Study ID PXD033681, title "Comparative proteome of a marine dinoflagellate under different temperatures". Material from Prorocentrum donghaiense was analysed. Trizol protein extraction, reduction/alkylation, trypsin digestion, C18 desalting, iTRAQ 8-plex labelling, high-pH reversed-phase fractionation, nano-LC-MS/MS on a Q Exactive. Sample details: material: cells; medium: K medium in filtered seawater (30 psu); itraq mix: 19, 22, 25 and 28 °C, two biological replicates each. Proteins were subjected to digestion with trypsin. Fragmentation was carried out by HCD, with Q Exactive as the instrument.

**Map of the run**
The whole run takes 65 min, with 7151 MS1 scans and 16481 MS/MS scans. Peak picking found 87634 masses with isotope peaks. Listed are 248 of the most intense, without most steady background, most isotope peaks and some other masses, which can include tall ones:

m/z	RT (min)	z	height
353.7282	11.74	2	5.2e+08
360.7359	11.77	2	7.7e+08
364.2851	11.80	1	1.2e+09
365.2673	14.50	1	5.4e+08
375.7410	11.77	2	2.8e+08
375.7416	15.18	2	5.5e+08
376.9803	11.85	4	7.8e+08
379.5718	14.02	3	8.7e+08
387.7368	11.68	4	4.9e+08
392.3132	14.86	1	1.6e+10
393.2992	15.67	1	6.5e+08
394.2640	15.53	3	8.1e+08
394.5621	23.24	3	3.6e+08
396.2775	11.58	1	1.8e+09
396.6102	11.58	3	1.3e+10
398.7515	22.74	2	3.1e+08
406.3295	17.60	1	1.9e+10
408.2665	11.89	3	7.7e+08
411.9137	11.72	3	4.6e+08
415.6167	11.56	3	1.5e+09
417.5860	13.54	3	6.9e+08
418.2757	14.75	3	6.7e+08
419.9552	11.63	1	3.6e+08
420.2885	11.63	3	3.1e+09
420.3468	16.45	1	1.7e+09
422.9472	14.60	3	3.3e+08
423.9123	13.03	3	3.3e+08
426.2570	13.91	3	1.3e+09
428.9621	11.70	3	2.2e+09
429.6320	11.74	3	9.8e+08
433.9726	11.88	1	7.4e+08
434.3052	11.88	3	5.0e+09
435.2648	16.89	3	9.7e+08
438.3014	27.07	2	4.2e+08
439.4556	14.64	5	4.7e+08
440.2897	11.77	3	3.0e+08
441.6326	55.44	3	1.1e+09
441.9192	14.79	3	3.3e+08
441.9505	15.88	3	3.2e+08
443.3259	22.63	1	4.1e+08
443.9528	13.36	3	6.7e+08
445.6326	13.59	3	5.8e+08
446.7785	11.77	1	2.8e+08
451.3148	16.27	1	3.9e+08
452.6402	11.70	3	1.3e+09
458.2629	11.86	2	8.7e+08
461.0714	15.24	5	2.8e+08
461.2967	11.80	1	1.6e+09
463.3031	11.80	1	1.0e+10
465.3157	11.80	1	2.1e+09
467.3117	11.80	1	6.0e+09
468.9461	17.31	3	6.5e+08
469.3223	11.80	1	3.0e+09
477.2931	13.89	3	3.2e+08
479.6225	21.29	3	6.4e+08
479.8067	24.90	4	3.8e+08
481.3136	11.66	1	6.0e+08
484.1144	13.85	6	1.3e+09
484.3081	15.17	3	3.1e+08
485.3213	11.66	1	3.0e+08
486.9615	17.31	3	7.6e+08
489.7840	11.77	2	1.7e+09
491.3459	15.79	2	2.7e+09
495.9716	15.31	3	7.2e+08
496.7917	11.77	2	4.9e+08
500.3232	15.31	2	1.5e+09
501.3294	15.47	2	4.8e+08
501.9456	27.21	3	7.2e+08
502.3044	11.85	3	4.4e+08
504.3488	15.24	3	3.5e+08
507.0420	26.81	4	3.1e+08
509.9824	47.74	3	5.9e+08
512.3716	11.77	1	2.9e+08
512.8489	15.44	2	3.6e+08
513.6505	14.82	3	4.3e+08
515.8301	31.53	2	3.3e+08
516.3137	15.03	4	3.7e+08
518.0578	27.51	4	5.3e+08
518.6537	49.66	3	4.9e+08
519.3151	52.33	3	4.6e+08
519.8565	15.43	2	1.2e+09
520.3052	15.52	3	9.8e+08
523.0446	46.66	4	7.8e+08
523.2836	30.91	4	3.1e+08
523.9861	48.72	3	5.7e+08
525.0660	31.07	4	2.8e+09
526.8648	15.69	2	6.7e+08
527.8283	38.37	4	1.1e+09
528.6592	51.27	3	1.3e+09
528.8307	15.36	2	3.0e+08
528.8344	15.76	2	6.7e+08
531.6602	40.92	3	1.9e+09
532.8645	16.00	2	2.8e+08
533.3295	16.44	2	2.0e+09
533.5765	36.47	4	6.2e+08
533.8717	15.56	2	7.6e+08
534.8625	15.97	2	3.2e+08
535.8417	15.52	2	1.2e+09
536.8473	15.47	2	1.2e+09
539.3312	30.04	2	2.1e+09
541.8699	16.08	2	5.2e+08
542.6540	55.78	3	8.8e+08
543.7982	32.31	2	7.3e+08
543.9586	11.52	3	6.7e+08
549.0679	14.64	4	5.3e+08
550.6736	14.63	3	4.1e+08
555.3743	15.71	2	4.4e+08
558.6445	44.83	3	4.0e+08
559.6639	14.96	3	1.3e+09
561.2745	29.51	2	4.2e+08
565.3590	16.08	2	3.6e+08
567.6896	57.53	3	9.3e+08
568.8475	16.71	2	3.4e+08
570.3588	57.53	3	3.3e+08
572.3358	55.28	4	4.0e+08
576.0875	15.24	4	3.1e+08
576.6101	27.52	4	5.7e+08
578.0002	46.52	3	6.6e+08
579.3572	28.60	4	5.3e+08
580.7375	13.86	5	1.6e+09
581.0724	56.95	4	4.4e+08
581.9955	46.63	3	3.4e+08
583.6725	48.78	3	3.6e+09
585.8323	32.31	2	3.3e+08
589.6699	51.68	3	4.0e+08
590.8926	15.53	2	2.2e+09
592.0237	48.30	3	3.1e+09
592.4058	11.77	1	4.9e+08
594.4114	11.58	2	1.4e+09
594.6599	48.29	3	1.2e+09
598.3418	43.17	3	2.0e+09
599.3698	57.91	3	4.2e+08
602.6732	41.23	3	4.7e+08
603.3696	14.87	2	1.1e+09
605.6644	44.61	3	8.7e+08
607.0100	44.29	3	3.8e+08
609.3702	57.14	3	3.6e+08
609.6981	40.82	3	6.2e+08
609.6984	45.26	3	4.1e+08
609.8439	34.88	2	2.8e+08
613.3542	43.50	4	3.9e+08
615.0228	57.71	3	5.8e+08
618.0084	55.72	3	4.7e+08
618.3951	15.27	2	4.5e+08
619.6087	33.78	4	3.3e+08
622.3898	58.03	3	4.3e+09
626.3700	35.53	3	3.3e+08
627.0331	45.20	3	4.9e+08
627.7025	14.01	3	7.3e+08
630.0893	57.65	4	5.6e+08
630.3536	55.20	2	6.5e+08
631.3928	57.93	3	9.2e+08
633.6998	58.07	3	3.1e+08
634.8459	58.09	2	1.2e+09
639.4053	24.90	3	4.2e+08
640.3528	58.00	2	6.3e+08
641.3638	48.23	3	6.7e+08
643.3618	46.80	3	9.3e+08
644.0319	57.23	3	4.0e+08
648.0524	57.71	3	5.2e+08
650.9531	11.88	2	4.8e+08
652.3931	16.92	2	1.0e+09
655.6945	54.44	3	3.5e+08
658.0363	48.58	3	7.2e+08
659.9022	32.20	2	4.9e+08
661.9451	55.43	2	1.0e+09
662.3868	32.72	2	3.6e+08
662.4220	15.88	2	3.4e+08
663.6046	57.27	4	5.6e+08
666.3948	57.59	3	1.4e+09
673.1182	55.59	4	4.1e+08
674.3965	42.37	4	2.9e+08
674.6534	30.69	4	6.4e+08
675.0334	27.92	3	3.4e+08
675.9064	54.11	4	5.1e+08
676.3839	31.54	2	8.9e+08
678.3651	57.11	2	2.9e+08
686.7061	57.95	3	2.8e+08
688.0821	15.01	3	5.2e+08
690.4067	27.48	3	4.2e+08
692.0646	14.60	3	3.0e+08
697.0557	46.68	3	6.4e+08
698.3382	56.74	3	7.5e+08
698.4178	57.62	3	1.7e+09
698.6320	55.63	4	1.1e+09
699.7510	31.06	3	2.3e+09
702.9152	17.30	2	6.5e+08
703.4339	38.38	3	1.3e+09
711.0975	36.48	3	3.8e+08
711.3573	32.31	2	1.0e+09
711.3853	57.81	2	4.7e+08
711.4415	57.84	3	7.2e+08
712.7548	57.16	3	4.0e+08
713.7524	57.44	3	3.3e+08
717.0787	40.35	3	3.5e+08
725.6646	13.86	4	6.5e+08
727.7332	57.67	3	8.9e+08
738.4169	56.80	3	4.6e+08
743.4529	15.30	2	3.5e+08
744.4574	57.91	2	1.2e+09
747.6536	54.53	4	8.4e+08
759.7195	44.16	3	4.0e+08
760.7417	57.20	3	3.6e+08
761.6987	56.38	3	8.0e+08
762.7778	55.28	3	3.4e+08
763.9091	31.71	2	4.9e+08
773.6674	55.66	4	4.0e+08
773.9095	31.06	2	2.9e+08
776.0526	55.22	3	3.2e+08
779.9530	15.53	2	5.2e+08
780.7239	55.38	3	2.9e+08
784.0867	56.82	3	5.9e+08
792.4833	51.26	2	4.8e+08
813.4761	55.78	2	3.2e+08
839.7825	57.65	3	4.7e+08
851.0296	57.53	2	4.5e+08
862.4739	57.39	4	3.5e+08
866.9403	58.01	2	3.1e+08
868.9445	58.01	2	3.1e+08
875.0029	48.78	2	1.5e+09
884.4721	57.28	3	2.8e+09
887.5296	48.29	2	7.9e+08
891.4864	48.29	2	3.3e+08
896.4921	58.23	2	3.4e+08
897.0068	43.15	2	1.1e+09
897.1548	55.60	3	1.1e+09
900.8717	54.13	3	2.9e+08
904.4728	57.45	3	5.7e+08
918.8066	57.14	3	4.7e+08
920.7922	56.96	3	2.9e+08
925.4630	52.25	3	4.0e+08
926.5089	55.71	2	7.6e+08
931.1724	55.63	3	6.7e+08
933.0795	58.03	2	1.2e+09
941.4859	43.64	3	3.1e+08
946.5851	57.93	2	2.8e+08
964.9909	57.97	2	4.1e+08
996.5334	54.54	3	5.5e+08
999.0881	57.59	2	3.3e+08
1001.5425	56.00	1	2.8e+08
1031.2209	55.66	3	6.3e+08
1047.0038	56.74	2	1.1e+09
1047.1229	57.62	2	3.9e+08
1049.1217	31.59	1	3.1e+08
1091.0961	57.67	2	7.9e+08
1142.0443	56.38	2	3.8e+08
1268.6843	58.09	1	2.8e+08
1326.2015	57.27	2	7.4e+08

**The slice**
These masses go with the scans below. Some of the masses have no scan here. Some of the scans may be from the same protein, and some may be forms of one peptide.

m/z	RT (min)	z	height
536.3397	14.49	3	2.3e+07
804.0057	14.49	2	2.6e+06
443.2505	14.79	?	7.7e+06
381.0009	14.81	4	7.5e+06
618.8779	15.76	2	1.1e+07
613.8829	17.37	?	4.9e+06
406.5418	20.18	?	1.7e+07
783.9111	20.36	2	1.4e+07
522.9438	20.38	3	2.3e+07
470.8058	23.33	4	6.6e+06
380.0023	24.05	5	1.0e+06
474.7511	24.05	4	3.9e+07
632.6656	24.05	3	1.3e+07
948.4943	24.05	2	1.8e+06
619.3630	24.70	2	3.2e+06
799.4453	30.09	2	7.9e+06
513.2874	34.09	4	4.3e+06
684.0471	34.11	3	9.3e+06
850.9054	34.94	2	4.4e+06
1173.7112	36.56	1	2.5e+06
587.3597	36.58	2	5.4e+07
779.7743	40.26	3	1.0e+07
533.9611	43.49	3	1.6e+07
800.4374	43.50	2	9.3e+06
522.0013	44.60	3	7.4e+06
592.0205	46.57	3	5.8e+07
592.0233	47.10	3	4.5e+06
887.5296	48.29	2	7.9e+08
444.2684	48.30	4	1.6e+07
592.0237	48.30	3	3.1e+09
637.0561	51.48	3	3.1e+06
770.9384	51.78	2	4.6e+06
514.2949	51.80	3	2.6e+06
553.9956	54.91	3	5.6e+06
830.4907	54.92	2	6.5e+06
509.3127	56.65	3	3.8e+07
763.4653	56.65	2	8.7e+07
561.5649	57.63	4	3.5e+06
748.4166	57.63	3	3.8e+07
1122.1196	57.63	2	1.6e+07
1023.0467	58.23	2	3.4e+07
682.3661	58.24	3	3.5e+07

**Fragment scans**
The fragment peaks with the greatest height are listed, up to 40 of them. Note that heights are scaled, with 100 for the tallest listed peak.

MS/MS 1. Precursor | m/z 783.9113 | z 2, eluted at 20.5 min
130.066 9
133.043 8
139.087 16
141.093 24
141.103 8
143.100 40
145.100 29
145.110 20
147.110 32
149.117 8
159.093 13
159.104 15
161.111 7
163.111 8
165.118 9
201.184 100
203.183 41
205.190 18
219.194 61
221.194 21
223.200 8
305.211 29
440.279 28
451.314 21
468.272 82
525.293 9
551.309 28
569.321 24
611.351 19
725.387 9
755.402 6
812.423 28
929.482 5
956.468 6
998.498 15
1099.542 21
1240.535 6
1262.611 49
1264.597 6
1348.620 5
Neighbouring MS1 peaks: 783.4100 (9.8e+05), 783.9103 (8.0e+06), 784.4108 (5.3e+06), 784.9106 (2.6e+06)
Match: [+304.2054]-YTWSNC[+57.0215]K[+304.2054] (99%)
Source protein: Cellulase (PCOR1329_LOCUS3189, A0ABN9PI85, Prorocentrum cordatum)
Peak identities:
133.043  immonium C(cam)
159.093  immonium W
305.211  tag ion
440.279  a1
451.314  y1
468.272  b1
551.309  b2-H2O
569.321  b2
611.351  y2
725.387  y3
755.402  b3
812.423  y4
956.468  b5
998.498  y5
1099.542  y6

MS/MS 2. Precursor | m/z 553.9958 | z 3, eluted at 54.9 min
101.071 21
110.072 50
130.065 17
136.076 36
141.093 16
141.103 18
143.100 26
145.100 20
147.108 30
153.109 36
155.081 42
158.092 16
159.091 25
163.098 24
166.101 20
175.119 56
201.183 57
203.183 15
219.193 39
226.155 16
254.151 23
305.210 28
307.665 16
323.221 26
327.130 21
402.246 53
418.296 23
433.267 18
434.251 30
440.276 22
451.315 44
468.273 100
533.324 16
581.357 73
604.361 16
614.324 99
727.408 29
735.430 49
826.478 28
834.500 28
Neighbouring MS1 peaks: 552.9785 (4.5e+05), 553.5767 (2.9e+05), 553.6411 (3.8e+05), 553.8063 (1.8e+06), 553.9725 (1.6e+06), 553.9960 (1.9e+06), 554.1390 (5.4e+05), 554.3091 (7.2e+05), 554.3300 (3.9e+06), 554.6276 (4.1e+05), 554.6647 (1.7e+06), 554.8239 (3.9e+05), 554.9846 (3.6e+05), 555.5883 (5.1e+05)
Match: [+304.2054]-YLPGVVLPDNIR (99%)
Source protein: a variant or close relative of Glycerol-3-phosphate dehydrogenase [NAD(+)] (PCOR1329_LOCUS38763, A0ABN9TFX4, Prorocentrum cordatum)
Peak identities:
136.076  immonium Y
155.081  internal-PG
158.092  y1-NH3
175.119  y1
254.151  internal-PGV
305.210  tag ion
307.665  y5^2
327.130  internal-PDN
402.246  y3
440.276  a1
468.273  b1
581.357  b2
614.324  y5
727.408  y6
735.430  b4
826.478  y7
834.500  b5

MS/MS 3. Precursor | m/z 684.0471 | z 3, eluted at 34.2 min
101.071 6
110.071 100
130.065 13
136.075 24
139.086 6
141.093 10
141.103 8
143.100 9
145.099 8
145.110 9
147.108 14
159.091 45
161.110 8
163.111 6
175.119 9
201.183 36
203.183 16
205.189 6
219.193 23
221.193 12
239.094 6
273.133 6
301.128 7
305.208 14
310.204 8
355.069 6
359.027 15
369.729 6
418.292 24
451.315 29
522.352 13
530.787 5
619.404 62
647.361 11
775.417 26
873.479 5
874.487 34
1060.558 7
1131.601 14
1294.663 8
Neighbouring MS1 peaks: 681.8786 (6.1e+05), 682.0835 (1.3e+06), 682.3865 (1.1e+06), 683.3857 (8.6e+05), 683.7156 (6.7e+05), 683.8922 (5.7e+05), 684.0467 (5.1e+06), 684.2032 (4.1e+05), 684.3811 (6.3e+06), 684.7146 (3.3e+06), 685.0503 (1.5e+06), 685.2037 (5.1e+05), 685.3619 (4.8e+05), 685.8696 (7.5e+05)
Match: [+304.2054]-IGGDQVWAYHPAK[+304.2054] (99%)
Source protein: EF-hand domain-containing protein (PCOR1329_LOCUS17855, A0ABN9R5W2, Prorocentrum cordatum)
Peak identities:
101.071  immonium Q
110.071  immonium H
136.075  immonium Y
159.091  immonium W
273.133  internal-YH-CO
301.128  internal-YH
305.208  tag ion
310.204  y3^2
418.292  b1
451.315  y1
522.352  y2
619.404  y3
647.361  b4
775.417  b5
874.487  b6
1060.558  b7
1131.601  b8
1294.663  b9

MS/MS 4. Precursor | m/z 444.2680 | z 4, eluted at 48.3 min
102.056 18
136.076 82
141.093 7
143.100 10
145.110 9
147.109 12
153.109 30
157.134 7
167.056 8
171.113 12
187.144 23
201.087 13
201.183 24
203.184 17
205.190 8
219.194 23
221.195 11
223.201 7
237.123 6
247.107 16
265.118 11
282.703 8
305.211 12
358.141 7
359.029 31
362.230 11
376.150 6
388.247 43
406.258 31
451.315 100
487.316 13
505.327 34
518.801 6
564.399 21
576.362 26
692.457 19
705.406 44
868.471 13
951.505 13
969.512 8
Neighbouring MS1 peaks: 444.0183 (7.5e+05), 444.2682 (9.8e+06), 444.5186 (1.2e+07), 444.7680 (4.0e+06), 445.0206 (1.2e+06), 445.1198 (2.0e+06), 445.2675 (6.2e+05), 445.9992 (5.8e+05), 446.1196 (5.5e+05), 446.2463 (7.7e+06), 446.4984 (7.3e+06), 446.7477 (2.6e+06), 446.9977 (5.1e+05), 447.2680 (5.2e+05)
Match: [+304.2054]-TVAEYTLGALK[+304.2054] (99%)
Source protein: fructose-bisphosphate aldolase (PCOR1329_LOCUS46059, A0ABN9U939, Prorocentrum cordatum)
Peak identities:
102.056  immonium E
136.076  immonium Y
171.113  internal-VA
201.087  internal-AE
237.123  internal-YT-CO
247.107  internal-YT-H2O
265.118  internal-YT
282.703  y2^2
305.211  tag ion
406.258  b1
451.315  y1
487.316  b2-H2O
505.327  b2
564.399  y2
576.362  b3
692.457  y4
705.406  b4
868.471  b5
951.505  b6-H2O
969.512  b6

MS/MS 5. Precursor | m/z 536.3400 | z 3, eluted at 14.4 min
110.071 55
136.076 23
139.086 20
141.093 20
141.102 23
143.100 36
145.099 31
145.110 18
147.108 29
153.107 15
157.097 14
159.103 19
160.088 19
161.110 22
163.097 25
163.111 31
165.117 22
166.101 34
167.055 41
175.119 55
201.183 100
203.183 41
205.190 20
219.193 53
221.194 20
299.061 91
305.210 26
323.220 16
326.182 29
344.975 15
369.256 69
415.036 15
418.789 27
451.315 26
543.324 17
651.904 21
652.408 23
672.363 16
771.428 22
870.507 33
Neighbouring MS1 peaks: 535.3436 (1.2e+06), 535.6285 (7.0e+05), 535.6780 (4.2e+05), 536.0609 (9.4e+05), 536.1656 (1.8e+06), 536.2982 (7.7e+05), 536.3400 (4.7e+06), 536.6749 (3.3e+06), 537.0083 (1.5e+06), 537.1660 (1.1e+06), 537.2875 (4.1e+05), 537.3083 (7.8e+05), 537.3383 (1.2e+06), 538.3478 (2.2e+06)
Match: [+304.2054]-K[+304.2054]VVEVTPAR (99%)
Source protein: RRM domain-containing protein (PCOR1329_LOCUS30819, A0ABN9SME9, Prorocentrum cordatum)
Peak identities:
175.119  y1
305.210  tag ion
326.182  y3-NH3
369.256  b1^2
418.789  b2^2
543.324  y5
672.363  y6
771.428  y7
870.507  y8

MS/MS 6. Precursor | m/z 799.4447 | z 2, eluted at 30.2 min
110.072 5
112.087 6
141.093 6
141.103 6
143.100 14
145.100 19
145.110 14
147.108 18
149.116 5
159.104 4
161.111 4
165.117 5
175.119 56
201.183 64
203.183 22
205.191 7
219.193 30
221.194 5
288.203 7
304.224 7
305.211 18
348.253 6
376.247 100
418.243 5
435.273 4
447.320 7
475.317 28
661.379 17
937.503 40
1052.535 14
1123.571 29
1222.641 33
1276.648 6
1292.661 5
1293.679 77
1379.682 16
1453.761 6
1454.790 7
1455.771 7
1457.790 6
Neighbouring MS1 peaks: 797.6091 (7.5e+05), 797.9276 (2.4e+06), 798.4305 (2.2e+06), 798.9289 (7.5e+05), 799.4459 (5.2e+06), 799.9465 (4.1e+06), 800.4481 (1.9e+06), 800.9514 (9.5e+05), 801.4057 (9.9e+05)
Match: [+304.2054]-AVAN[+0.9840]QTTATFIR (99%)
Source protein: AAA+ ATPase domain-containing protein (PCOR1329_LOCUS32824, A0ABN9SV23, Prorocentrum cordatum)
Peak identities:
112.087  immonium R-NH3
175.119  y1
288.203  y2
305.211  tag ion
348.253  a1
376.247  b1
418.243  y3-NH3
435.273  y3
447.320  a2
475.317  b2
661.379  b4
937.503  y8
1052.535  y9
1123.571  y10
1222.641  y11
1292.661  b10-H2O

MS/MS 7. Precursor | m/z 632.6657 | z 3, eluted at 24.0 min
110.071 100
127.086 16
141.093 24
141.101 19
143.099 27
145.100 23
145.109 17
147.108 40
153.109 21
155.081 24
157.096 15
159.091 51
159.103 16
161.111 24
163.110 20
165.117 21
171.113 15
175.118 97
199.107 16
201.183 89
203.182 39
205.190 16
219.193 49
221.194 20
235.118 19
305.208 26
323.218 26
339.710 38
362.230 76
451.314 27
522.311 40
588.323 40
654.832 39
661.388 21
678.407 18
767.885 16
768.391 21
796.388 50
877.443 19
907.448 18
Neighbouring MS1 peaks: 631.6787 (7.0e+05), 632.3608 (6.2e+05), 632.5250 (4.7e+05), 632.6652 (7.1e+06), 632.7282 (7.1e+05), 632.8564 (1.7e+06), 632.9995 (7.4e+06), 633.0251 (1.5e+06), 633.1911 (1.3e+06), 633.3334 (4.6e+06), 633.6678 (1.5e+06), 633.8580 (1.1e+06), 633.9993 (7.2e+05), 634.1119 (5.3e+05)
Match: [+304.2054]-GPEPTWMDRPHIR (90%)
Source protein: GH15-like domain-containing protein (PCOR1329_LOCUS67523, A0ABN9WHY2, Prorocentrum cordatum)
Peak identities:
110.071  immonium H
159.091  immonium W
171.113  internal-PT-CO
175.118  y1
199.107  internal-PT
235.118  internal-PH
339.710  y5^2
362.230  b1
522.311  y4
588.323  b3
654.832  y10^2
661.388  y5-NH3
678.407  y5
767.885  y12^2
768.391  y12^2 M+1
796.388  b11-NH3^2
907.448  y7-NH3

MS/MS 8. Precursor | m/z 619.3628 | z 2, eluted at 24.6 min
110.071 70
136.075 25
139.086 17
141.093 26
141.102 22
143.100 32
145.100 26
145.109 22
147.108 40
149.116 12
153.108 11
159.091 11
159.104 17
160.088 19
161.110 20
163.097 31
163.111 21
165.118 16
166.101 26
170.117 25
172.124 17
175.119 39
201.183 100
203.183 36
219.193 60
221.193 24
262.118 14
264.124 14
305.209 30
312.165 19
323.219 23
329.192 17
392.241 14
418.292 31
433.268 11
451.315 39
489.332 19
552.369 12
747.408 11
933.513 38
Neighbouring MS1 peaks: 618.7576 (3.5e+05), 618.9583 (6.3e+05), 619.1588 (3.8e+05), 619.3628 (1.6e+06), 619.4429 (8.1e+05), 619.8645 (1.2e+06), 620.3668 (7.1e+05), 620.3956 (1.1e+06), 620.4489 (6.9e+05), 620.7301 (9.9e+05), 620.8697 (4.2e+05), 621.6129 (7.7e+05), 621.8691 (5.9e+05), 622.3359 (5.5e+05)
Match: [+304.2054]-SVYAAIPGR (90%)
Source protein: Amine oxidase (PCOR1329_LOCUS6237, A0ABN9PY27, Prorocentrum cordatum)
Peak identities:
136.075  immonium Y
175.119  y1
312.165  y3-NH3
329.192  y3
392.241  b1
747.408  y7

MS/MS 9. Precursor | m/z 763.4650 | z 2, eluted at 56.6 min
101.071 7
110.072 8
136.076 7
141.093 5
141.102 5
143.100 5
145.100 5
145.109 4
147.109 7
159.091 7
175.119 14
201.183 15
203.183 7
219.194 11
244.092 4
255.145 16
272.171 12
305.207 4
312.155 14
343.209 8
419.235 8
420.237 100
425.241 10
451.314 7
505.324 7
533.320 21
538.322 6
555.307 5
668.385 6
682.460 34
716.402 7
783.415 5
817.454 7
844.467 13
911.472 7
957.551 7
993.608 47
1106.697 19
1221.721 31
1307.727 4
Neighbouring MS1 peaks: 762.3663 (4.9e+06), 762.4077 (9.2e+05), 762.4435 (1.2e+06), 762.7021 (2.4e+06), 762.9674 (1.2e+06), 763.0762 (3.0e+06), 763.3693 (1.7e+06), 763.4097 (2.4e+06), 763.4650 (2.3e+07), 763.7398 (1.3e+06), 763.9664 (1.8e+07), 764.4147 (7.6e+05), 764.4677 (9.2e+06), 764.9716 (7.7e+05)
Match: [+304.2054]-DIPVDILLAPR (99%)
Source protein: Fibronectin type-III domain-containing protein (PCOR1329_LOCUS31216, A0ABN9SNV6, Prorocentrum cordatum)
Peak identities:
175.119  y1
255.145  y2-NH3
272.171  y2
312.155  internal-PVD
343.209  y3
420.237  b1
425.241  internal-IPVD
505.324  a2
533.320  b2
538.322  internal-PVDIL
682.460  y6
844.467  b5
957.551  b6
993.608  y9
1106.697  y10

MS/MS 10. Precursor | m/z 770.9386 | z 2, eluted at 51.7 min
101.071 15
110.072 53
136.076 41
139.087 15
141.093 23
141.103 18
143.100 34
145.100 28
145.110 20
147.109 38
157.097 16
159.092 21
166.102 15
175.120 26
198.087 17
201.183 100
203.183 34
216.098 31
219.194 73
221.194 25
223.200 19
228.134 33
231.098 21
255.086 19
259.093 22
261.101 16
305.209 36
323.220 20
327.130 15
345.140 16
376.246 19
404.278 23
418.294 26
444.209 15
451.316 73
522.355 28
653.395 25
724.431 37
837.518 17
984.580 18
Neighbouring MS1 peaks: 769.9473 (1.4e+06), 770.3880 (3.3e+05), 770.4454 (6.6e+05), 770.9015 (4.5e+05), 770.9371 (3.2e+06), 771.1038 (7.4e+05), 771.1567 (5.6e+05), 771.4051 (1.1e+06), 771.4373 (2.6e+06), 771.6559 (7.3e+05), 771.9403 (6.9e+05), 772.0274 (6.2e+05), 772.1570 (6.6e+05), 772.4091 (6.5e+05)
Match: INTEVFIAMAK[+304.2054] (99%)
Source protein: Amine oxidase (PCOR1329_LOCUS6237, A0ABN9PY27, Prorocentrum cordatum)
Peak identities:
228.134  b2
305.209  tag ion
327.130  internal-NTE-H2O
345.140  internal-NTE
444.209  internal-NTEV
451.316  y1
522.355  y2
653.395  y3
724.431  y4
837.518  y5
984.580  y6

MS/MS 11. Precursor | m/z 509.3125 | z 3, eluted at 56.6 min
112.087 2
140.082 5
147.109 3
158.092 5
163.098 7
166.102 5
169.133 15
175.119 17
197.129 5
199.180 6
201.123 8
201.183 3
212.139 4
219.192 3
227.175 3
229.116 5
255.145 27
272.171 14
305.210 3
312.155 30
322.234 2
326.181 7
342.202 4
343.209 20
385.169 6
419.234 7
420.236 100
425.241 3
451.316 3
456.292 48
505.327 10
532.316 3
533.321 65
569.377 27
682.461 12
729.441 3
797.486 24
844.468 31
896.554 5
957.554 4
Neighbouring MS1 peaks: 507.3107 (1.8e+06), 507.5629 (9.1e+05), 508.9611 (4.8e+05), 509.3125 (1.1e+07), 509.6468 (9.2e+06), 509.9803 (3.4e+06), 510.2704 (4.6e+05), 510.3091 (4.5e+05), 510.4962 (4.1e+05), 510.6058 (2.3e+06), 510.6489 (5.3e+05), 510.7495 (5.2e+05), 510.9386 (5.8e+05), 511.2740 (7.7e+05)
Same neutral mass as scan 9, in a different charge state and at about the same time. Recurring here: scan 9's b1, b2, b5, b6, y1, y2, y3 and y6.
Match: [+304.2054]-DIPVDILLAPR (99%)
Source protein: Fibronectin type-III domain-containing protein (PCOR1329_LOCUS31216, A0ABN9SNV6, Prorocentrum cordatum)
Peak identities:
112.087  immonium R-NH3
158.092  y1-NH3
169.133  internal-PV-CO
175.119  y1
197.129  internal-PV
199.180  internal-IL-CO
201.123  internal-DI-CO
227.175  internal-IL
229.116  internal-DI
255.145  y2-NH3
272.171  y2
305.210  tag ion
312.155  internal-PVD
326.181  y3-NH3
342.202  internal-DIL
343.209  y3
420.236  b1
425.241  internal-IPVD
456.292  y4
505.327  a2
533.321  b2
569.377  y5
682.461  y6
729.441  b4
797.486  y7
844.468  b5
896.554  y8
957.554  b6

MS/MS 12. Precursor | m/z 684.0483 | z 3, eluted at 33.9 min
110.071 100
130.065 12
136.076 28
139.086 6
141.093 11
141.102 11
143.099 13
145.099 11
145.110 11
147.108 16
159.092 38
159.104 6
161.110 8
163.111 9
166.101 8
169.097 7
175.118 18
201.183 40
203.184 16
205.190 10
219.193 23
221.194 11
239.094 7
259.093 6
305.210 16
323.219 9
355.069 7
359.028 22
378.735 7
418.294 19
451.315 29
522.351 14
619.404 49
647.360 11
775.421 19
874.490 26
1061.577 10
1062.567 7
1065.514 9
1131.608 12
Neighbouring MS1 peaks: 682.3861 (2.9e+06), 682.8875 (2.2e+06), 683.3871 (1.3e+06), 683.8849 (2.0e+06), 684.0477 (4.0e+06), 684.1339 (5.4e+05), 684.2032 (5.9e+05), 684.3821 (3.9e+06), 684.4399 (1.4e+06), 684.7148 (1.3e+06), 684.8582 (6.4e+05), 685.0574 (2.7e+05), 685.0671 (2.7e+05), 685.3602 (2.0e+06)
Same precursor as scan 3 and at about the same time. The peaks in common include that scan's b1, b4, b5, b6, b8, y1, y2 and y3.
Match: [+304.2054]-IGGDQVWAYHPAK[+304.2054] (99%)
Source protein: EF-hand domain-containing protein (PCOR1329_LOCUS17855, A0ABN9R5W2, Prorocentrum cordatum)
Peak identities:
110.071  immonium H
136.076  immonium Y
141.102  internal-PA-CO
159.092  immonium W
169.097  internal-PA
305.210  tag ion
378.735  y4^2
418.294  b1
451.315  y1
522.351  y2
619.404  y3
647.360  b4
775.421  b5
874.490  b6
1131.608  b8

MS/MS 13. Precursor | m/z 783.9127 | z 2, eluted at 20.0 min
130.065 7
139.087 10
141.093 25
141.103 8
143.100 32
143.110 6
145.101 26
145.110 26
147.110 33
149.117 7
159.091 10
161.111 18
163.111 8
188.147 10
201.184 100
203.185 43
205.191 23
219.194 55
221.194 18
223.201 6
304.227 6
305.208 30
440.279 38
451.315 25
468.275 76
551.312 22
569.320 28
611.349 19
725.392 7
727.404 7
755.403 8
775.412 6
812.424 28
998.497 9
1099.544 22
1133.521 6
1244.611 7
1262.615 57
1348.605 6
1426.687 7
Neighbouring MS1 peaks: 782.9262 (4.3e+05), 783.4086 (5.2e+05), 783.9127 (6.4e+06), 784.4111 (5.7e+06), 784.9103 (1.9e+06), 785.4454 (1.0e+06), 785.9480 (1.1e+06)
The same precursor as scan 1. Recurring here: that scan's b2, b3, y1, y2, y3, y4, y5 and y6.
Match: [+304.2054]-YTWSNC[+57.0215]K[+304.2054] (99%)
Source protein: Cellulase (PCOR1329_LOCUS3189, A0ABN9PI85, Prorocentrum cordatum)
Peak identities:
159.091  immonium W
440.279  a1
451.315  y1
468.275  b1
551.312  b2-H2O
569.320  b2
611.349  y2
725.392  y3
727.404  a3
755.403  b3
775.412  precursor-NH3^2
812.424  y4
998.497  y5
1099.544  y6

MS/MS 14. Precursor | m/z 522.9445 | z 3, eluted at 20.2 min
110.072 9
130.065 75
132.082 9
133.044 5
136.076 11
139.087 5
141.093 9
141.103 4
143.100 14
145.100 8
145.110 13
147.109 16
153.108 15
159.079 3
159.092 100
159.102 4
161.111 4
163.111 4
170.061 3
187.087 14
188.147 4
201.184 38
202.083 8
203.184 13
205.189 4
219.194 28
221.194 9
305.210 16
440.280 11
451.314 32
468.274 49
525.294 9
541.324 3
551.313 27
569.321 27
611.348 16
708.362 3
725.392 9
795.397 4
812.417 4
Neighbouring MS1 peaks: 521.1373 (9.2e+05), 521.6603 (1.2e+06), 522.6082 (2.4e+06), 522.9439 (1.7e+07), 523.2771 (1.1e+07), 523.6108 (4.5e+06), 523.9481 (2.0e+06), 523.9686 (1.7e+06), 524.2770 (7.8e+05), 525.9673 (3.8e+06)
The same neutral mass as scan 13, in a different charge state and at about the same time. Shared peaks include that scan's b1, b2, y1, y2, y3 and y4.
Match: [+304.2054]-YTWSNC[+57.0215]K[+304.2054] (99%)
Source protein: Cellulase (PCOR1329_LOCUS3189, A0ABN9PI85, Prorocentrum cordatum)
Peak identities:
133.044  immonium C(cam)
136.076  immonium Y
159.092  immonium W
202.083  internal-SN
305.210  tag ion
440.280  a1
451.314  y1
468.274  b1
541.324  a2
551.313  b2-H2O
569.321  b2
611.348  y2
708.362  y3-NH3
725.392  y3
795.397  y4-NH3
812.417  y4

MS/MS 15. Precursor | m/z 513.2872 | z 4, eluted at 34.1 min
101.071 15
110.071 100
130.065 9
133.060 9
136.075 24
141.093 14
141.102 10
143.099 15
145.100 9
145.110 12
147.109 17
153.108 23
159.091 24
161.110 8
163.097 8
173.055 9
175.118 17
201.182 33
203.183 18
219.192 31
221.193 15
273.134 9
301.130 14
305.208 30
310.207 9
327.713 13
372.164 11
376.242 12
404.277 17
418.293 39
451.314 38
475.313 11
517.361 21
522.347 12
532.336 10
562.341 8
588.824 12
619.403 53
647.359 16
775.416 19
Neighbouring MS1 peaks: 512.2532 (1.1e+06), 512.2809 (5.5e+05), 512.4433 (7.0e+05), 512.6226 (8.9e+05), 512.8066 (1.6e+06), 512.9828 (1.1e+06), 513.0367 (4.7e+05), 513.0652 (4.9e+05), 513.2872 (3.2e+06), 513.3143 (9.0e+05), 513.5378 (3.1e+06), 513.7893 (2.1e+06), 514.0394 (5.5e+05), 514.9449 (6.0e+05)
Same neutral mass as scan 3, in a different charge state and at about the same time. Recurring here: that scan's b1, b4, b5, y1, y2, y3 and y3^2.
Match: [+304.2054]-IGGDQVWAYHPAK[+304.2054] (99%)
Source protein: EF-hand domain-containing protein (PCOR1329_LOCUS17855, A0ABN9R5W2, Prorocentrum cordatum)
Peak identities:
101.071  immonium Q
110.071  immonium H
136.075  immonium Y
159.091  immonium W
173.055  internal-GD
305.208  tag ion
310.207  y3^2
372.164  internal-AYH
418.293  b1
451.314  y1
475.313  b2
522.347  y2
532.336  b3
588.824  y7^2
619.403  y3
647.359  b4
775.416  b5

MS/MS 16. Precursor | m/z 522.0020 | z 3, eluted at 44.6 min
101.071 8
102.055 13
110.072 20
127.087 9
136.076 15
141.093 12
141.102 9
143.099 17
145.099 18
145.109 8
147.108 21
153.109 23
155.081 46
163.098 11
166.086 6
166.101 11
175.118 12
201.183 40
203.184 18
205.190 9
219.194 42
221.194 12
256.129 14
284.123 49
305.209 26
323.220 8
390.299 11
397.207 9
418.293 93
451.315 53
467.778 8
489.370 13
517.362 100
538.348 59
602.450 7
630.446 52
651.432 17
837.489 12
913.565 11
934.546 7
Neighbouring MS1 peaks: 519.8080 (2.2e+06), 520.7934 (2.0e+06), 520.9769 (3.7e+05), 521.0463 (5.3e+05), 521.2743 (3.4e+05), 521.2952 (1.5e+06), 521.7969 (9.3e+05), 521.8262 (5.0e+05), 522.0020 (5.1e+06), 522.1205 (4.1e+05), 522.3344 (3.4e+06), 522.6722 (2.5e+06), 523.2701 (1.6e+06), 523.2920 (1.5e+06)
Match: [+304.2054]-LVLPGELSK[+304.2054] (99%)
Source protein: Core Histone H2A/H2B/H3 domain-containing protein (PCOR1329_LOCUS12824, A0ABN9QKU3, Prorocentrum cordatum)
Peak identities:
102.055  immonium E
127.087  internal-PG-CO
155.081  internal-PG
284.123  internal-PGE
305.209  tag ion
390.299  a1
397.207  internal-LPGE
418.293  b1
451.315  y1
467.778  y6^2
489.370  a2
517.362  b2
538.348  y2
602.450  a3
630.446  b3
651.432  y3
837.489  y5
913.565  b6
934.546  y6

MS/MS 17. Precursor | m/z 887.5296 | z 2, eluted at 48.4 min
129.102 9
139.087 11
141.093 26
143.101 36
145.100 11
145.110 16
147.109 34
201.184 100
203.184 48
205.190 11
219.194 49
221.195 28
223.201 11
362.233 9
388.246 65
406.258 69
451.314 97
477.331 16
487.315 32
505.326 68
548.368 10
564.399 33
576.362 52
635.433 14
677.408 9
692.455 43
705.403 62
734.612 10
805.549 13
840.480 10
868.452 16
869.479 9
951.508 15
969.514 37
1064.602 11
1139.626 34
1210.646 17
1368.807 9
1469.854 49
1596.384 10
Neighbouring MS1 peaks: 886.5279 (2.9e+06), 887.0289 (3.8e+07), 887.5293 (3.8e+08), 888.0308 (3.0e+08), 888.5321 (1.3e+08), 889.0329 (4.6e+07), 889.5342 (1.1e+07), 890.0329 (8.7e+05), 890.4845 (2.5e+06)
The same neutral mass as scan 4, at another charge and at about the same time. Shared peaks include that scan's b1, b2, b3, b4, b6, y1, y2 and y4.
Match: [+304.2054]-TVAEYTLGALK[+304.2054] (99%)
Source protein: fructose-bisphosphate aldolase (PCOR1329_LOCUS46059, A0ABN9U939, Prorocentrum cordatum)
Peak identities:
406.258  b1
451.314  y1
477.331  a2
487.315  b2-H2O
505.326  b2
548.368  a3
564.399  y2
576.362  b3
635.433  y3
677.408  a4
692.455  y4
705.403  b4
805.549  y5
951.508  b6-H2O
969.514  b6
1139.626  b8
1210.646  b9
1368.807  y10

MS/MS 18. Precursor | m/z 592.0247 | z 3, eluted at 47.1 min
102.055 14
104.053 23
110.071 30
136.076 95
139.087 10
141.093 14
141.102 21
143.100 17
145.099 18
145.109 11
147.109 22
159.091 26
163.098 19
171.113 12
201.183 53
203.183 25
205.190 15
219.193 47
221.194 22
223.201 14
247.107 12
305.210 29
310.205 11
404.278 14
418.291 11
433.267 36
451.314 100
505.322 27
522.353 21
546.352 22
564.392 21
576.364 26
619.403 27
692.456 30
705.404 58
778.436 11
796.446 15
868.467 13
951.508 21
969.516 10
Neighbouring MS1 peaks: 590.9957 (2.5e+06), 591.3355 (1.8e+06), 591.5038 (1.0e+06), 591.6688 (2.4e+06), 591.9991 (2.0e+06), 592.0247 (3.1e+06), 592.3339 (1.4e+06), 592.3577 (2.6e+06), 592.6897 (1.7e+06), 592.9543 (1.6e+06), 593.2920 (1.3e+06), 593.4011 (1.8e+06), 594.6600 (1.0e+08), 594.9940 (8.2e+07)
Same neutral mass as scan 17, at another charge. The peaks in common include scan 17's b2, b3, b4, b6, y1, y2 and y4.
Match: [+304.2054]-TVAEYTLGALK[+304.2054] (98%)
Source protein: fructose-bisphosphate aldolase (PCOR1329_LOCUS46059, A0ABN9U939, Prorocentrum cordatum)
Peak identities:
102.055  immonium E
136.076  immonium Y
305.210  tag ion
451.314  y1
505.322  b2
564.392  y2
576.364  b3
692.456  y4
705.404  b4
868.467  b5
951.508  b6-H2O
969.516  b6

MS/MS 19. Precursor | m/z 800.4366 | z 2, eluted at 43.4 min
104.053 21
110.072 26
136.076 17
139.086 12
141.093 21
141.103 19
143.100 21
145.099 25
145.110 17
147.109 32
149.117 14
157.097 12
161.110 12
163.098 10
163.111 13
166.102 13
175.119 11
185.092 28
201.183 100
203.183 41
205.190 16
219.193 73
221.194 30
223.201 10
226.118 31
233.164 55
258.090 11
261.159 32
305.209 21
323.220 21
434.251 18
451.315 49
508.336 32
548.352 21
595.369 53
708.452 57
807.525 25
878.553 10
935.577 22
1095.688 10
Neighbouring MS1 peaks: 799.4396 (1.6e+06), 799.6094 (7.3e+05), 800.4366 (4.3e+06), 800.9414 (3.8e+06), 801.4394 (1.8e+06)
Match: FLGSMEGAVLSGK[+304.2054] (99%)
Source protein: Amine oxidase (PCOR1329_LOCUS6237, A0ABN9PY27, Prorocentrum cordatum)
Peak identities:
104.053  immonium M
233.164  a2
261.159  b2
305.209  tag ion
451.315  y1
508.336  y2
595.369  y3
708.452  y4
807.525  y5
878.553  y6
935.577  y7

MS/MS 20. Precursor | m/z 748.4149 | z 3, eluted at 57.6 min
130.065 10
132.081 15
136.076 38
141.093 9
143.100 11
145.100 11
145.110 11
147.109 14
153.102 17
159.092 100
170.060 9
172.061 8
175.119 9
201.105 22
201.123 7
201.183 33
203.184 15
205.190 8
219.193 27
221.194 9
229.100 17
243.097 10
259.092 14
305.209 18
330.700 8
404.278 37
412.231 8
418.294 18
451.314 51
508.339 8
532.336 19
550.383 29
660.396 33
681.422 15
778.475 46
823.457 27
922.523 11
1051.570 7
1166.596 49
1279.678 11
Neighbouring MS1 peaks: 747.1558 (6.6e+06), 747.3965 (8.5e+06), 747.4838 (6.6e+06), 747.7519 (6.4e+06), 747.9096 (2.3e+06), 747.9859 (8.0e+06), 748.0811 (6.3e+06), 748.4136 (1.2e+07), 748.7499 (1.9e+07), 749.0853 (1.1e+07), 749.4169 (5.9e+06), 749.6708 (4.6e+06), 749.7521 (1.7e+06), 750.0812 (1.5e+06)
Match: [+304.2054]-VQQYVEDIWPMVK[+304.2054] (99%)
Source protein: ferredoxin--NADP(+) reductase (PCOR1329_LOCUS34405, A0ABN9T0U8, Prorocentrum cordatum)
Peak identities:
136.076  immonium Y
159.092  immonium W
201.105  internal-PM-CO
229.100  internal-PM
305.209  tag ion
404.278  b1
451.314  y1
532.336  b2
550.383  y2
660.396  b3
681.422  y3
778.475  y4
823.457  b4
922.523  b5
1051.570  b6
1166.596  b7
1279.678  b8

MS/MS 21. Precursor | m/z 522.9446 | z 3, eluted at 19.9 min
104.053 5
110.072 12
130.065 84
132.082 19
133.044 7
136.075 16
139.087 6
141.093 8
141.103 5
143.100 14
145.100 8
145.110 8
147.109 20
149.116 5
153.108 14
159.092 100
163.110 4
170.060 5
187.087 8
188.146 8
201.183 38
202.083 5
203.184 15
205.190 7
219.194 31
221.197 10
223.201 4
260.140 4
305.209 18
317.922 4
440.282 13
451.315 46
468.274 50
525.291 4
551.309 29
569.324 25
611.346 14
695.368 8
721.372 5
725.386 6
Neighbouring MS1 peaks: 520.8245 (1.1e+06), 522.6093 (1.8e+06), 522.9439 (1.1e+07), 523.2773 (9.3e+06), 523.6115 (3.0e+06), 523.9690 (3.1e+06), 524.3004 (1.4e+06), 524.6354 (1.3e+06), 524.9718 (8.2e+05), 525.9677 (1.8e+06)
The same precursor as scan 14 and at about the same time. The peaks in common include that scan's b1, b2, y1, y2 and y3.
Match: [+304.2054]-YTWSNC[+57.0215]K[+304.2054] (98%)
Source protein: Cellulase (PCOR1329_LOCUS3189, A0ABN9PI85, Prorocentrum cordatum)
Peak identities:
133.044  immonium C(cam)
136.075  immonium Y
159.092  immonium W
202.083  internal-SN
305.209  tag ion
440.282  a1
451.315  y1
468.274  b1
551.309  b2-H2O
569.324  b2
611.346  y2
725.386  y3

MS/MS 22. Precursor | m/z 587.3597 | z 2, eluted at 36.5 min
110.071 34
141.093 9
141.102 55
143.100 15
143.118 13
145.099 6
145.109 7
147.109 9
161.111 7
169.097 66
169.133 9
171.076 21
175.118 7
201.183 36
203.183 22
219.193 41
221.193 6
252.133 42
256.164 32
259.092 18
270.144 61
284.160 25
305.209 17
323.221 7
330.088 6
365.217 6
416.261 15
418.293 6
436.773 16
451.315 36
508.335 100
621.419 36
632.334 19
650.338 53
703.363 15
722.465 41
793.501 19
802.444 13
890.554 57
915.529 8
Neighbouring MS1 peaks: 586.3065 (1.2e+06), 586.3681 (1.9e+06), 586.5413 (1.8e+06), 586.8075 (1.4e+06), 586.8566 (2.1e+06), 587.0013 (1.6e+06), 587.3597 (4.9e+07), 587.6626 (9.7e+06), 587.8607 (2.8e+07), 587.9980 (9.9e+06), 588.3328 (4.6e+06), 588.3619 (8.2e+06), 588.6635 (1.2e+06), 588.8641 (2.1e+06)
Match: [+42.0106]-AGLPATLGK[+304.2054] (99%)
Source protein: GH15-like domain-containing protein (PCOR1329_LOCUS67523, A0ABN9WHY2, Prorocentrum cordatum)
Peak identities:
171.076  b2
252.133  internal-PAT-H2O
256.164  a3
270.144  internal-PAT
284.160  b3
305.209  tag ion
436.773  y6-H2O^2
451.315  y1
508.335  y2
621.419  y3
722.465  y4
793.501  y5
890.554  y6
Probably mixed in: [+304.2054]-SGSNPVLVATDVAAR, 3+, precursor 587.66. Ions: y1 175.118, y4 416.261, y6 632.334, b4 650.338, y7 703.363

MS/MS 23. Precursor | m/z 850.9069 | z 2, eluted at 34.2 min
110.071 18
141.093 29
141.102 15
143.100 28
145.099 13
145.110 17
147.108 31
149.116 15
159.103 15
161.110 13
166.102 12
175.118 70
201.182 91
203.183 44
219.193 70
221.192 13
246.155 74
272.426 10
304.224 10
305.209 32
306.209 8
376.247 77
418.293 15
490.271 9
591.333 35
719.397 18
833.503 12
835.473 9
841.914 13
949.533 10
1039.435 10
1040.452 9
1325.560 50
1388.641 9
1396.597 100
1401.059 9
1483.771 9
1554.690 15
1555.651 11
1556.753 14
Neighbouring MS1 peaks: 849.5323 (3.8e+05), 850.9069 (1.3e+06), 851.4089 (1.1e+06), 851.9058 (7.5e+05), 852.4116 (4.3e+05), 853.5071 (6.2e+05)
Match: not identified

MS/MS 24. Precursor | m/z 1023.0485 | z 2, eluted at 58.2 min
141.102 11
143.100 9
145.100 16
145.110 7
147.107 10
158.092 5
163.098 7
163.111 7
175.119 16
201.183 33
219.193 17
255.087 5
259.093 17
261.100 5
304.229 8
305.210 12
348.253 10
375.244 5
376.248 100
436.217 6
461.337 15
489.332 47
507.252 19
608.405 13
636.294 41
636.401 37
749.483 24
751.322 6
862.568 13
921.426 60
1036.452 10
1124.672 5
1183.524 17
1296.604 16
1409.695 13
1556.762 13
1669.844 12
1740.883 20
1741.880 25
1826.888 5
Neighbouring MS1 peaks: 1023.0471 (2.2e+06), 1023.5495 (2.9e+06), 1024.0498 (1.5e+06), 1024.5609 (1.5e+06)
Match: [+304.2054]-ALFLLFDGLDEASSSR (99%)
Source protein: NACHT domain-containing protein (PCOR1329_LOCUS44816, A0ABN9U397, Prorocentrum cordatum)
Peak identities:
158.092  y1-NH3
175.119  y1
305.210  tag ion
348.253  a1
376.248  b1
436.217  y4
461.337  a2
489.332  b2
507.252  y5
608.405  a3
636.294  y6
636.401  b3
749.483  b4
751.322  y7
862.568  b5
921.426  y9
1036.452  y10
1124.672  b7
1183.524  y11
1296.604  y12
1409.695  y13
1556.762  y14
1669.844  y15

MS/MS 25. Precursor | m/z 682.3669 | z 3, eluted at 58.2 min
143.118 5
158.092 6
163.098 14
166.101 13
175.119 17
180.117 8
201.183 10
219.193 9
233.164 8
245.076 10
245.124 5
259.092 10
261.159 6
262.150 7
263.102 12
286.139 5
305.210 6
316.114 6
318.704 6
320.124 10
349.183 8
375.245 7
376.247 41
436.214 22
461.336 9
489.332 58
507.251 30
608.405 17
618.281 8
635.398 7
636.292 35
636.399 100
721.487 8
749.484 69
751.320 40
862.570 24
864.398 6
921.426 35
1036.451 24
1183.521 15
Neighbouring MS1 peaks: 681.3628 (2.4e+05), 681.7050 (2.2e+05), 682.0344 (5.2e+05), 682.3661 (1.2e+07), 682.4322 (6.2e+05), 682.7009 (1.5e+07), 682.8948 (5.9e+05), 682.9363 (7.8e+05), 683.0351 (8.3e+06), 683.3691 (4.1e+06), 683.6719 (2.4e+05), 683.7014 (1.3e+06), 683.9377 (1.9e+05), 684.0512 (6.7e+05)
Same neutral mass as scan 24, in a different charge state and at about the same time. Recurring here: that scan's y1, y4, y5, y6, y7, y9, y10 and y11.
Match: [+304.2054]-ALFLLFDGLDEASSSR (99%)
Source protein: NACHT domain-containing protein (PCOR1329_LOCUS44816, A0ABN9U397, Prorocentrum cordatum)
Peak identities:
158.092  y1-NH3
175.119  y1
233.164  internal-LF-CO
245.076  internal-DE
245.124  y2-NH3
261.159  internal-LF
262.150  y2
263.102  internal-FD
286.139  internal-DGL
305.210  tag ion
316.114  internal-DEA
320.124  internal-FDG
349.183  y3
376.247  b1
436.214  y4
461.336  a2
489.332  b2
507.251  y5
608.405  a3
618.281  y6-H2O
636.292  y6
636.399  b3
721.487  a4
749.484  b4
751.320  y7
862.570  b5
864.398  y8
921.426  y9
1036.451  y10
1183.521  y11

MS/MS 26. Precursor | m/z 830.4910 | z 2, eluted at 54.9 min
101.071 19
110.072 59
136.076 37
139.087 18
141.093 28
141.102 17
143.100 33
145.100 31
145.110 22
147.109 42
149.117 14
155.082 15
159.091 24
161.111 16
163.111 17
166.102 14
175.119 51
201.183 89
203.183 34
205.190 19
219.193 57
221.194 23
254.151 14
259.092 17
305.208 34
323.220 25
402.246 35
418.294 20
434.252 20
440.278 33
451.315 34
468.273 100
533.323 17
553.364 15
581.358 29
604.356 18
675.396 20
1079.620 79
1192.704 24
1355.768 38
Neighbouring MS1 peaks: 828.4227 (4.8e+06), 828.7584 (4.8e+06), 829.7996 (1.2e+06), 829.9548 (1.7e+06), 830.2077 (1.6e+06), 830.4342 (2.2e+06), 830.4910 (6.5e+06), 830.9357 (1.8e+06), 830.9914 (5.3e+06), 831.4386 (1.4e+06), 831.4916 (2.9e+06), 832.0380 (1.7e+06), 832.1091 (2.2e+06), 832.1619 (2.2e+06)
The same neutral mass as scan 2, in a different charge state and at about the same time. Recurring here: scan 2's b1, b2, y1 and y3.
Match: [+304.2054]-YLPGVVLPDNIR (90%)
Source protein: a variant or close relative of Glycerol-3-phosphate dehydrogenase [NAD(+)] (PCOR1329_LOCUS38763, A0ABN9TFX4, Prorocentrum cordatum)
Peak identities:
136.076  immonium Y
175.119  y1
254.151  internal-PGV
402.246  y3
440.278  a1
468.273  b1
553.364  a2
581.358  b2
1079.620  y10
1192.704  y11

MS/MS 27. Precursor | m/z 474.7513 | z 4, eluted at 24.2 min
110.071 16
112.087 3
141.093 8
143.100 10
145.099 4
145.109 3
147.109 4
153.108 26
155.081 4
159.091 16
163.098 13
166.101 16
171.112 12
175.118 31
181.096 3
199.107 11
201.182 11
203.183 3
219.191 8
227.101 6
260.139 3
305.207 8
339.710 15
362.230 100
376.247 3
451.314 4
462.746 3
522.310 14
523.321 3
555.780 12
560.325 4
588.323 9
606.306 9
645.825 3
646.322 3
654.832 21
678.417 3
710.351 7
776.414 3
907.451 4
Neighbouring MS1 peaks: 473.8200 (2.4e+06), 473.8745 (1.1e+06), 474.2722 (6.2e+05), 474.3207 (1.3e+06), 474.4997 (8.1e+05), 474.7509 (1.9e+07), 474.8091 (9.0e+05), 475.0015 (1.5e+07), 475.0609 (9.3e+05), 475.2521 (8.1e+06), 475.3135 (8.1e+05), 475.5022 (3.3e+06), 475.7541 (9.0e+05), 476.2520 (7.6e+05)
The same neutral mass as scan 7, in a different charge state and at about the same time. Recurring here: scan 7's b1, b3, y1, y4, y5, y5^2 and y10^2.
Match: [+304.2054]-GPEPTWMDRPHIR (99%)
Source protein: GH15-like domain-containing protein (PCOR1329_LOCUS67523, A0ABN9WHY2, Prorocentrum cordatum)
Peak identities:
110.071  immonium H
112.087  immonium R-NH3
159.091  immonium W
171.112  internal-PT-CO
175.118  y1
181.096  internal-PT-H2O
199.107  internal-PT
227.101  internal-PE
339.710  y5^2
362.230  b1
462.746  y7^2
522.310  y4
555.780  y8^2
560.325  a3
588.323  b3
606.306  y9^2
645.825  y10-H2O^2
646.322  y10-NH3^2
654.832  y10^2
678.417  y5
710.351  y11-H2O^2
776.414  y6-NH3
907.451  y7-NH3

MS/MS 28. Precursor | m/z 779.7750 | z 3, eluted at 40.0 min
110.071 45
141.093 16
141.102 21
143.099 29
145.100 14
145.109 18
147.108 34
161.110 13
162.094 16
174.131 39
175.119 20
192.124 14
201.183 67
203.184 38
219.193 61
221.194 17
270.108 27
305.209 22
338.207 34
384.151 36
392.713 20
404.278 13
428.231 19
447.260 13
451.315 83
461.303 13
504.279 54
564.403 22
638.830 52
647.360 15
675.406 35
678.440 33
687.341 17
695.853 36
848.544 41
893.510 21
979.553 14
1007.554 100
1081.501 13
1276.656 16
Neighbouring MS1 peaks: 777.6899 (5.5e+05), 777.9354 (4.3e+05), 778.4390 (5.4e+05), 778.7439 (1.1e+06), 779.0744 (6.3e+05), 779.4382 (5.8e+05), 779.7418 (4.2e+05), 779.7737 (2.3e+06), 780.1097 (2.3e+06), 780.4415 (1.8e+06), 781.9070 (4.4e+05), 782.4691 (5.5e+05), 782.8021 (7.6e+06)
Match: unknown

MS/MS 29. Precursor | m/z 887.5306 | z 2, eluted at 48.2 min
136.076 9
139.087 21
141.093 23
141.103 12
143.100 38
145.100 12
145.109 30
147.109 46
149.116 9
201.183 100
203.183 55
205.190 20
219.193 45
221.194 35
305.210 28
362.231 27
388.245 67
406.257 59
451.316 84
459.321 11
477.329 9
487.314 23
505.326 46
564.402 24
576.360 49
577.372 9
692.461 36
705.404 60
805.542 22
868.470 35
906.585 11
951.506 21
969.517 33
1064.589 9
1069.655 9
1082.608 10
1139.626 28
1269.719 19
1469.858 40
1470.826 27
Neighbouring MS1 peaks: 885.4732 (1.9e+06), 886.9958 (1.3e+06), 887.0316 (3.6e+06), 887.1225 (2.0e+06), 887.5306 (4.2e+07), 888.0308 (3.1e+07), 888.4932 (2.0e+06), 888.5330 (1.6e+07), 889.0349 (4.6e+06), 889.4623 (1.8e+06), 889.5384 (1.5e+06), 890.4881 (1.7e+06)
The same precursor as scan 17 and at about the same time. Recurring here: scan 17's b3, b4, b6, b8, y1, y2, y4 and y5.
Match: [+304.2054]-TVAEYTLGALK[+304.2054] (99%)
Source protein: fructose-bisphosphate aldolase (PCOR1329_LOCUS46059, A0ABN9U939, Prorocentrum cordatum)
Peak identities:
136.076  immonium Y
305.210  tag ion
406.257  b1
451.316  y1
477.329  a2
487.314  b2-H2O
505.326  b2
564.402  y2
576.360  b3
692.461  y4
705.404  b4
805.542  y5
868.470  b5
906.585  y6
951.506  b6-H2O
969.517  b6
1064.589  b7-H2O
1069.655  y7
1082.608  b7
1139.626  b8
1269.719  y9

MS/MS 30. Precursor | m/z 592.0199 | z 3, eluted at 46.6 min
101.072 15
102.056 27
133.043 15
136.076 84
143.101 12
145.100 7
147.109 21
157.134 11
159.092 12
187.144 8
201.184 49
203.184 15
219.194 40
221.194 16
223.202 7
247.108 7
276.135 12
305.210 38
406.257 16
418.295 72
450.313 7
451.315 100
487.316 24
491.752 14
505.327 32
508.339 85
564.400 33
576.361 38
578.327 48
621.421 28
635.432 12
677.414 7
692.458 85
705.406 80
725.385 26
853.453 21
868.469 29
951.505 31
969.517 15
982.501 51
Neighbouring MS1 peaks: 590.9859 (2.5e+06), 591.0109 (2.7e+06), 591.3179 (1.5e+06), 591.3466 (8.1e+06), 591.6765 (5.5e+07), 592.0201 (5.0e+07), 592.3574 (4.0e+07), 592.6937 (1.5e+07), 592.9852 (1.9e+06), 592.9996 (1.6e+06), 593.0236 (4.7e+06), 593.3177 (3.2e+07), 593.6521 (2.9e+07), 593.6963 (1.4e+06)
Same neutral mass as scan 4, at another charge, but 2 min earlier. Recurring here: scan 4's b2, b3, b4, b5, b6, y1, y2 and y4.
Match: [+304.2054]-TVAEYTLGALK[+304.2054] (99%)
Source protein: fructose-bisphosphate aldolase (PCOR1329_LOCUS46059, A0ABN9U939, Prorocentrum cordatum)
Peak identities:
102.056  immonium E
136.076  immonium Y
305.210  tag ion
406.257  b1
451.315  y1
487.316  b2-H2O
505.327  b2
564.400  y2
576.361  b3
635.432  y3
677.414  a4
692.458  y4
705.406  b4
868.469  b5
951.505  b6-H2O
969.517  b6

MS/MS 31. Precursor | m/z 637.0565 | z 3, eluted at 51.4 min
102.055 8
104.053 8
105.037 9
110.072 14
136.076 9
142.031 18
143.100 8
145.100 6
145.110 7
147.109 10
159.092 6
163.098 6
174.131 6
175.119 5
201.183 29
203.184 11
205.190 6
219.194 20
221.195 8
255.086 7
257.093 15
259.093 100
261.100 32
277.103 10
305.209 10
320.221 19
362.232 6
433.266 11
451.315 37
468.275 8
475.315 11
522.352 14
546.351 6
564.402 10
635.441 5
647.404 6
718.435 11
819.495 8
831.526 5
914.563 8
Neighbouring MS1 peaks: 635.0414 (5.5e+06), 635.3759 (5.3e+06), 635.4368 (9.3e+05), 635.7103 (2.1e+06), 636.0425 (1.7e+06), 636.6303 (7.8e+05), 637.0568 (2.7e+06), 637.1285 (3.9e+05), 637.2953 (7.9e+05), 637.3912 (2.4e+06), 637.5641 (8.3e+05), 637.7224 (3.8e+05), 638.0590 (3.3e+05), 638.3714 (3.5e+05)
Match: [+304.2054]-QLTALTVENALK[+304.2054] (99%)
Source protein: C2H2-type domain-containing protein (PCOR1329_LOCUS2366, A0ABN9PMB0, Prorocentrum cordatum)
Peak identities:
102.055  immonium E
305.209  tag ion
433.266  b1
451.315  y1
546.351  b2
564.402  y2
635.441  y3
647.404  b3
718.435  b4
831.526  b5
914.563  b6-H2O

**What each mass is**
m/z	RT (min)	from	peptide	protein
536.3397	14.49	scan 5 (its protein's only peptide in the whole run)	[+304.2054]-K[+304.2054]VVEVTPAR	RRM domain-containing protein (A0ABN9SME9) (rests on one peptide)
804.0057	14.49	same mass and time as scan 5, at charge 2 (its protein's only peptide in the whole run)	[+304.2054]-K[+304.2054]VVEVTPAR	RRM domain-containing protein (A0ABN9SME9) (rests on one peptide)
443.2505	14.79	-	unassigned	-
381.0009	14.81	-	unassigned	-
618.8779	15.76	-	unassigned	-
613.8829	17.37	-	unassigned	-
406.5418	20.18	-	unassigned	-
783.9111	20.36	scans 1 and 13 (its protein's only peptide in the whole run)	[+304.2054]-YTWSNC[+57.0215]K[+304.2054]	Cellulase (A0ABN9PI85) (rests on one peptide)
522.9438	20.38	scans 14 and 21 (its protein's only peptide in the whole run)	[+304.2054]-YTWSNC[+57.0215]K[+304.2054]	Cellulase (A0ABN9PI85) (rests on one peptide)
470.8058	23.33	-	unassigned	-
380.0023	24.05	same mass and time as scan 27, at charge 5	[+304.2054]-GPEPTWMDRPHIR	GH15-like domain-containing protein (A0ABN9WHY2)
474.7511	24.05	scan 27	[+304.2054]-GPEPTWMDRPHIR	GH15-like domain-containing protein (A0ABN9WHY2)
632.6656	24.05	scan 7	[+304.2054]-GPEPTWMDRPHIR	GH15-like domain-containing protein (A0ABN9WHY2)
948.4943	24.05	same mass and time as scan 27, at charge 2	[+304.2054]-GPEPTWMDRPHIR	GH15-like domain-containing protein (A0ABN9WHY2)
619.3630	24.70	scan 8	[+304.2054]-SVYAAIPGR	Amine oxidase (A0ABN9PY27)
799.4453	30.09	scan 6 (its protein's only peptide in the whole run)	[+304.2054]-AVAN[+0.9840]QTTATFIR	AAA+ ATPase domain-containing protein (A0ABN9SV23) (rests on one peptide)
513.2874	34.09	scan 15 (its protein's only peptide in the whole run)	[+304.2054]-IGGDQVWAYHPAK[+304.2054]	EF-hand domain-containing protein (A0ABN9R5W2) (rests on one peptide)
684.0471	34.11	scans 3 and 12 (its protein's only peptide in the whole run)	[+304.2054]-IGGDQVWAYHPAK[+304.2054]	EF-hand domain-containing protein (A0ABN9R5W2) (rests on one peptide)
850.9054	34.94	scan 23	unassigned	-
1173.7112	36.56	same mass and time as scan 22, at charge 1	[+42.0106]-AGLPATLGK[+304.2054]	GH15-like domain-containing protein (A0ABN9WHY2)
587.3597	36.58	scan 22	[+42.0106]-AGLPATLGK[+304.2054]	GH15-like domain-containing protein (A0ABN9WHY2)
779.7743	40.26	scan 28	unassigned	-
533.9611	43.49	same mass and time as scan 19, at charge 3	FLGSMEGAVLSGK[+304.2054]	Amine oxidase (A0ABN9PY27)
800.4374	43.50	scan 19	FLGSMEGAVLSGK[+304.2054]	Amine oxidase (A0ABN9PY27)
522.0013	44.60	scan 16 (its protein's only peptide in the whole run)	[+304.2054]-LVLPGELSK[+304.2054]	Core Histone H2A/H2B/H3 domain-containing protein (A0ABN9QKU3) (rests on one peptide)
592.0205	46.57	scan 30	[+304.2054]-TVAEYTLGALK[+304.2054]	fructose-bisphosphate aldolase (A0ABN9U939)
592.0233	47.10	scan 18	[+304.2054]-TVAEYTLGALK[+304.2054]	fructose-bisphosphate aldolase (A0ABN9U939)
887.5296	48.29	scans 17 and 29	[+304.2054]-TVAEYTLGALK[+304.2054]	fructose-bisphosphate aldolase (A0ABN9U939)
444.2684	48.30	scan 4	[+304.2054]-TVAEYTLGALK[+304.2054]	fructose-bisphosphate aldolase (A0ABN9U939)
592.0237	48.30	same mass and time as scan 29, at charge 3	[+304.2054]-TVAEYTLGALK[+304.2054]	fructose-bisphosphate aldolase (A0ABN9U939)
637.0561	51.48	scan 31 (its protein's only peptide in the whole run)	[+304.2054]-QLTALTVENALK[+304.2054]	C2H2-type domain-containing protein (A0ABN9PMB0) (rests on one peptide)
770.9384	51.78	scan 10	INTEVFIAMAK[+304.2054]	Amine oxidase (A0ABN9PY27)
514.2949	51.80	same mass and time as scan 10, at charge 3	INTEVFIAMAK[+304.2054]	Amine oxidase (A0ABN9PY27)
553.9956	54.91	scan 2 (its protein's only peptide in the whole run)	[+304.2054]-YLPGVVLPDNIR	a variant or close relative of Glycerol-3-phosphate dehydrogenase [NAD(+)] (A0ABN9TFX4) (rests on one peptide)
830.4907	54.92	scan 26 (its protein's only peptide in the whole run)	[+304.2054]-YLPGVVLPDNIR	a variant or close relative of Glycerol-3-phosphate dehydrogenase [NAD(+)] (A0ABN9TFX4) (rests on one peptide)
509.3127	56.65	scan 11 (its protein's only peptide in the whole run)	[+304.2054]-DIPVDILLAPR	Fibronectin type-III domain-containing protein (A0ABN9SNV6) (rests on one peptide)
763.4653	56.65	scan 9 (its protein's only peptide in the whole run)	[+304.2054]-DIPVDILLAPR	Fibronectin type-III domain-containing protein (A0ABN9SNV6) (rests on one peptide)
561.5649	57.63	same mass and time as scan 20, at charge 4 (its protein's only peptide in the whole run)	[+304.2054]-VQQYVEDIWPMVK[+304.2054]	ferredoxin--NADP(+) reductase (A0ABN9T0U8) (rests on one peptide)
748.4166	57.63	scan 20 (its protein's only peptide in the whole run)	[+304.2054]-VQQYVEDIWPMVK[+304.2054]	ferredoxin--NADP(+) reductase (A0ABN9T0U8) (rests on one peptide)
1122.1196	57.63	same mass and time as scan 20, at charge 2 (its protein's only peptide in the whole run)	[+304.2054]-VQQYVEDIWPMVK[+304.2054]	ferredoxin--NADP(+) reductase (A0ABN9T0U8) (rests on one peptide)
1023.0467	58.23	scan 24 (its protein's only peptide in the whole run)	[+304.2054]-ALFLLFDGLDEASSSR	NACHT domain-containing protein (A0ABN9U397) (rests on one peptide)
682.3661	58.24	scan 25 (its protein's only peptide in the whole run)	[+304.2054]-ALFLLFDGLDEASSSR	NACHT domain-containing protein (A0ABN9U397) (rests on one peptide)

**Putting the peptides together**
- Scans 7, 22 and 27: 2 peptides of GH15-like domain-containing protein (PCOR1329_LOCUS67523, A0ABN9WHY2, Prorocentrum cordatum). These scans cover residues 2-10 and 137-149 of its 587 residues.
- Scans 8, 10 and 19: 3 peptides of Amine oxidase (PCOR1329_LOCUS6237, A0ABN9PY27, Prorocentrum cordatum). These scans cover residues 385-395, 624-632 and 657-669 of its 740 residues.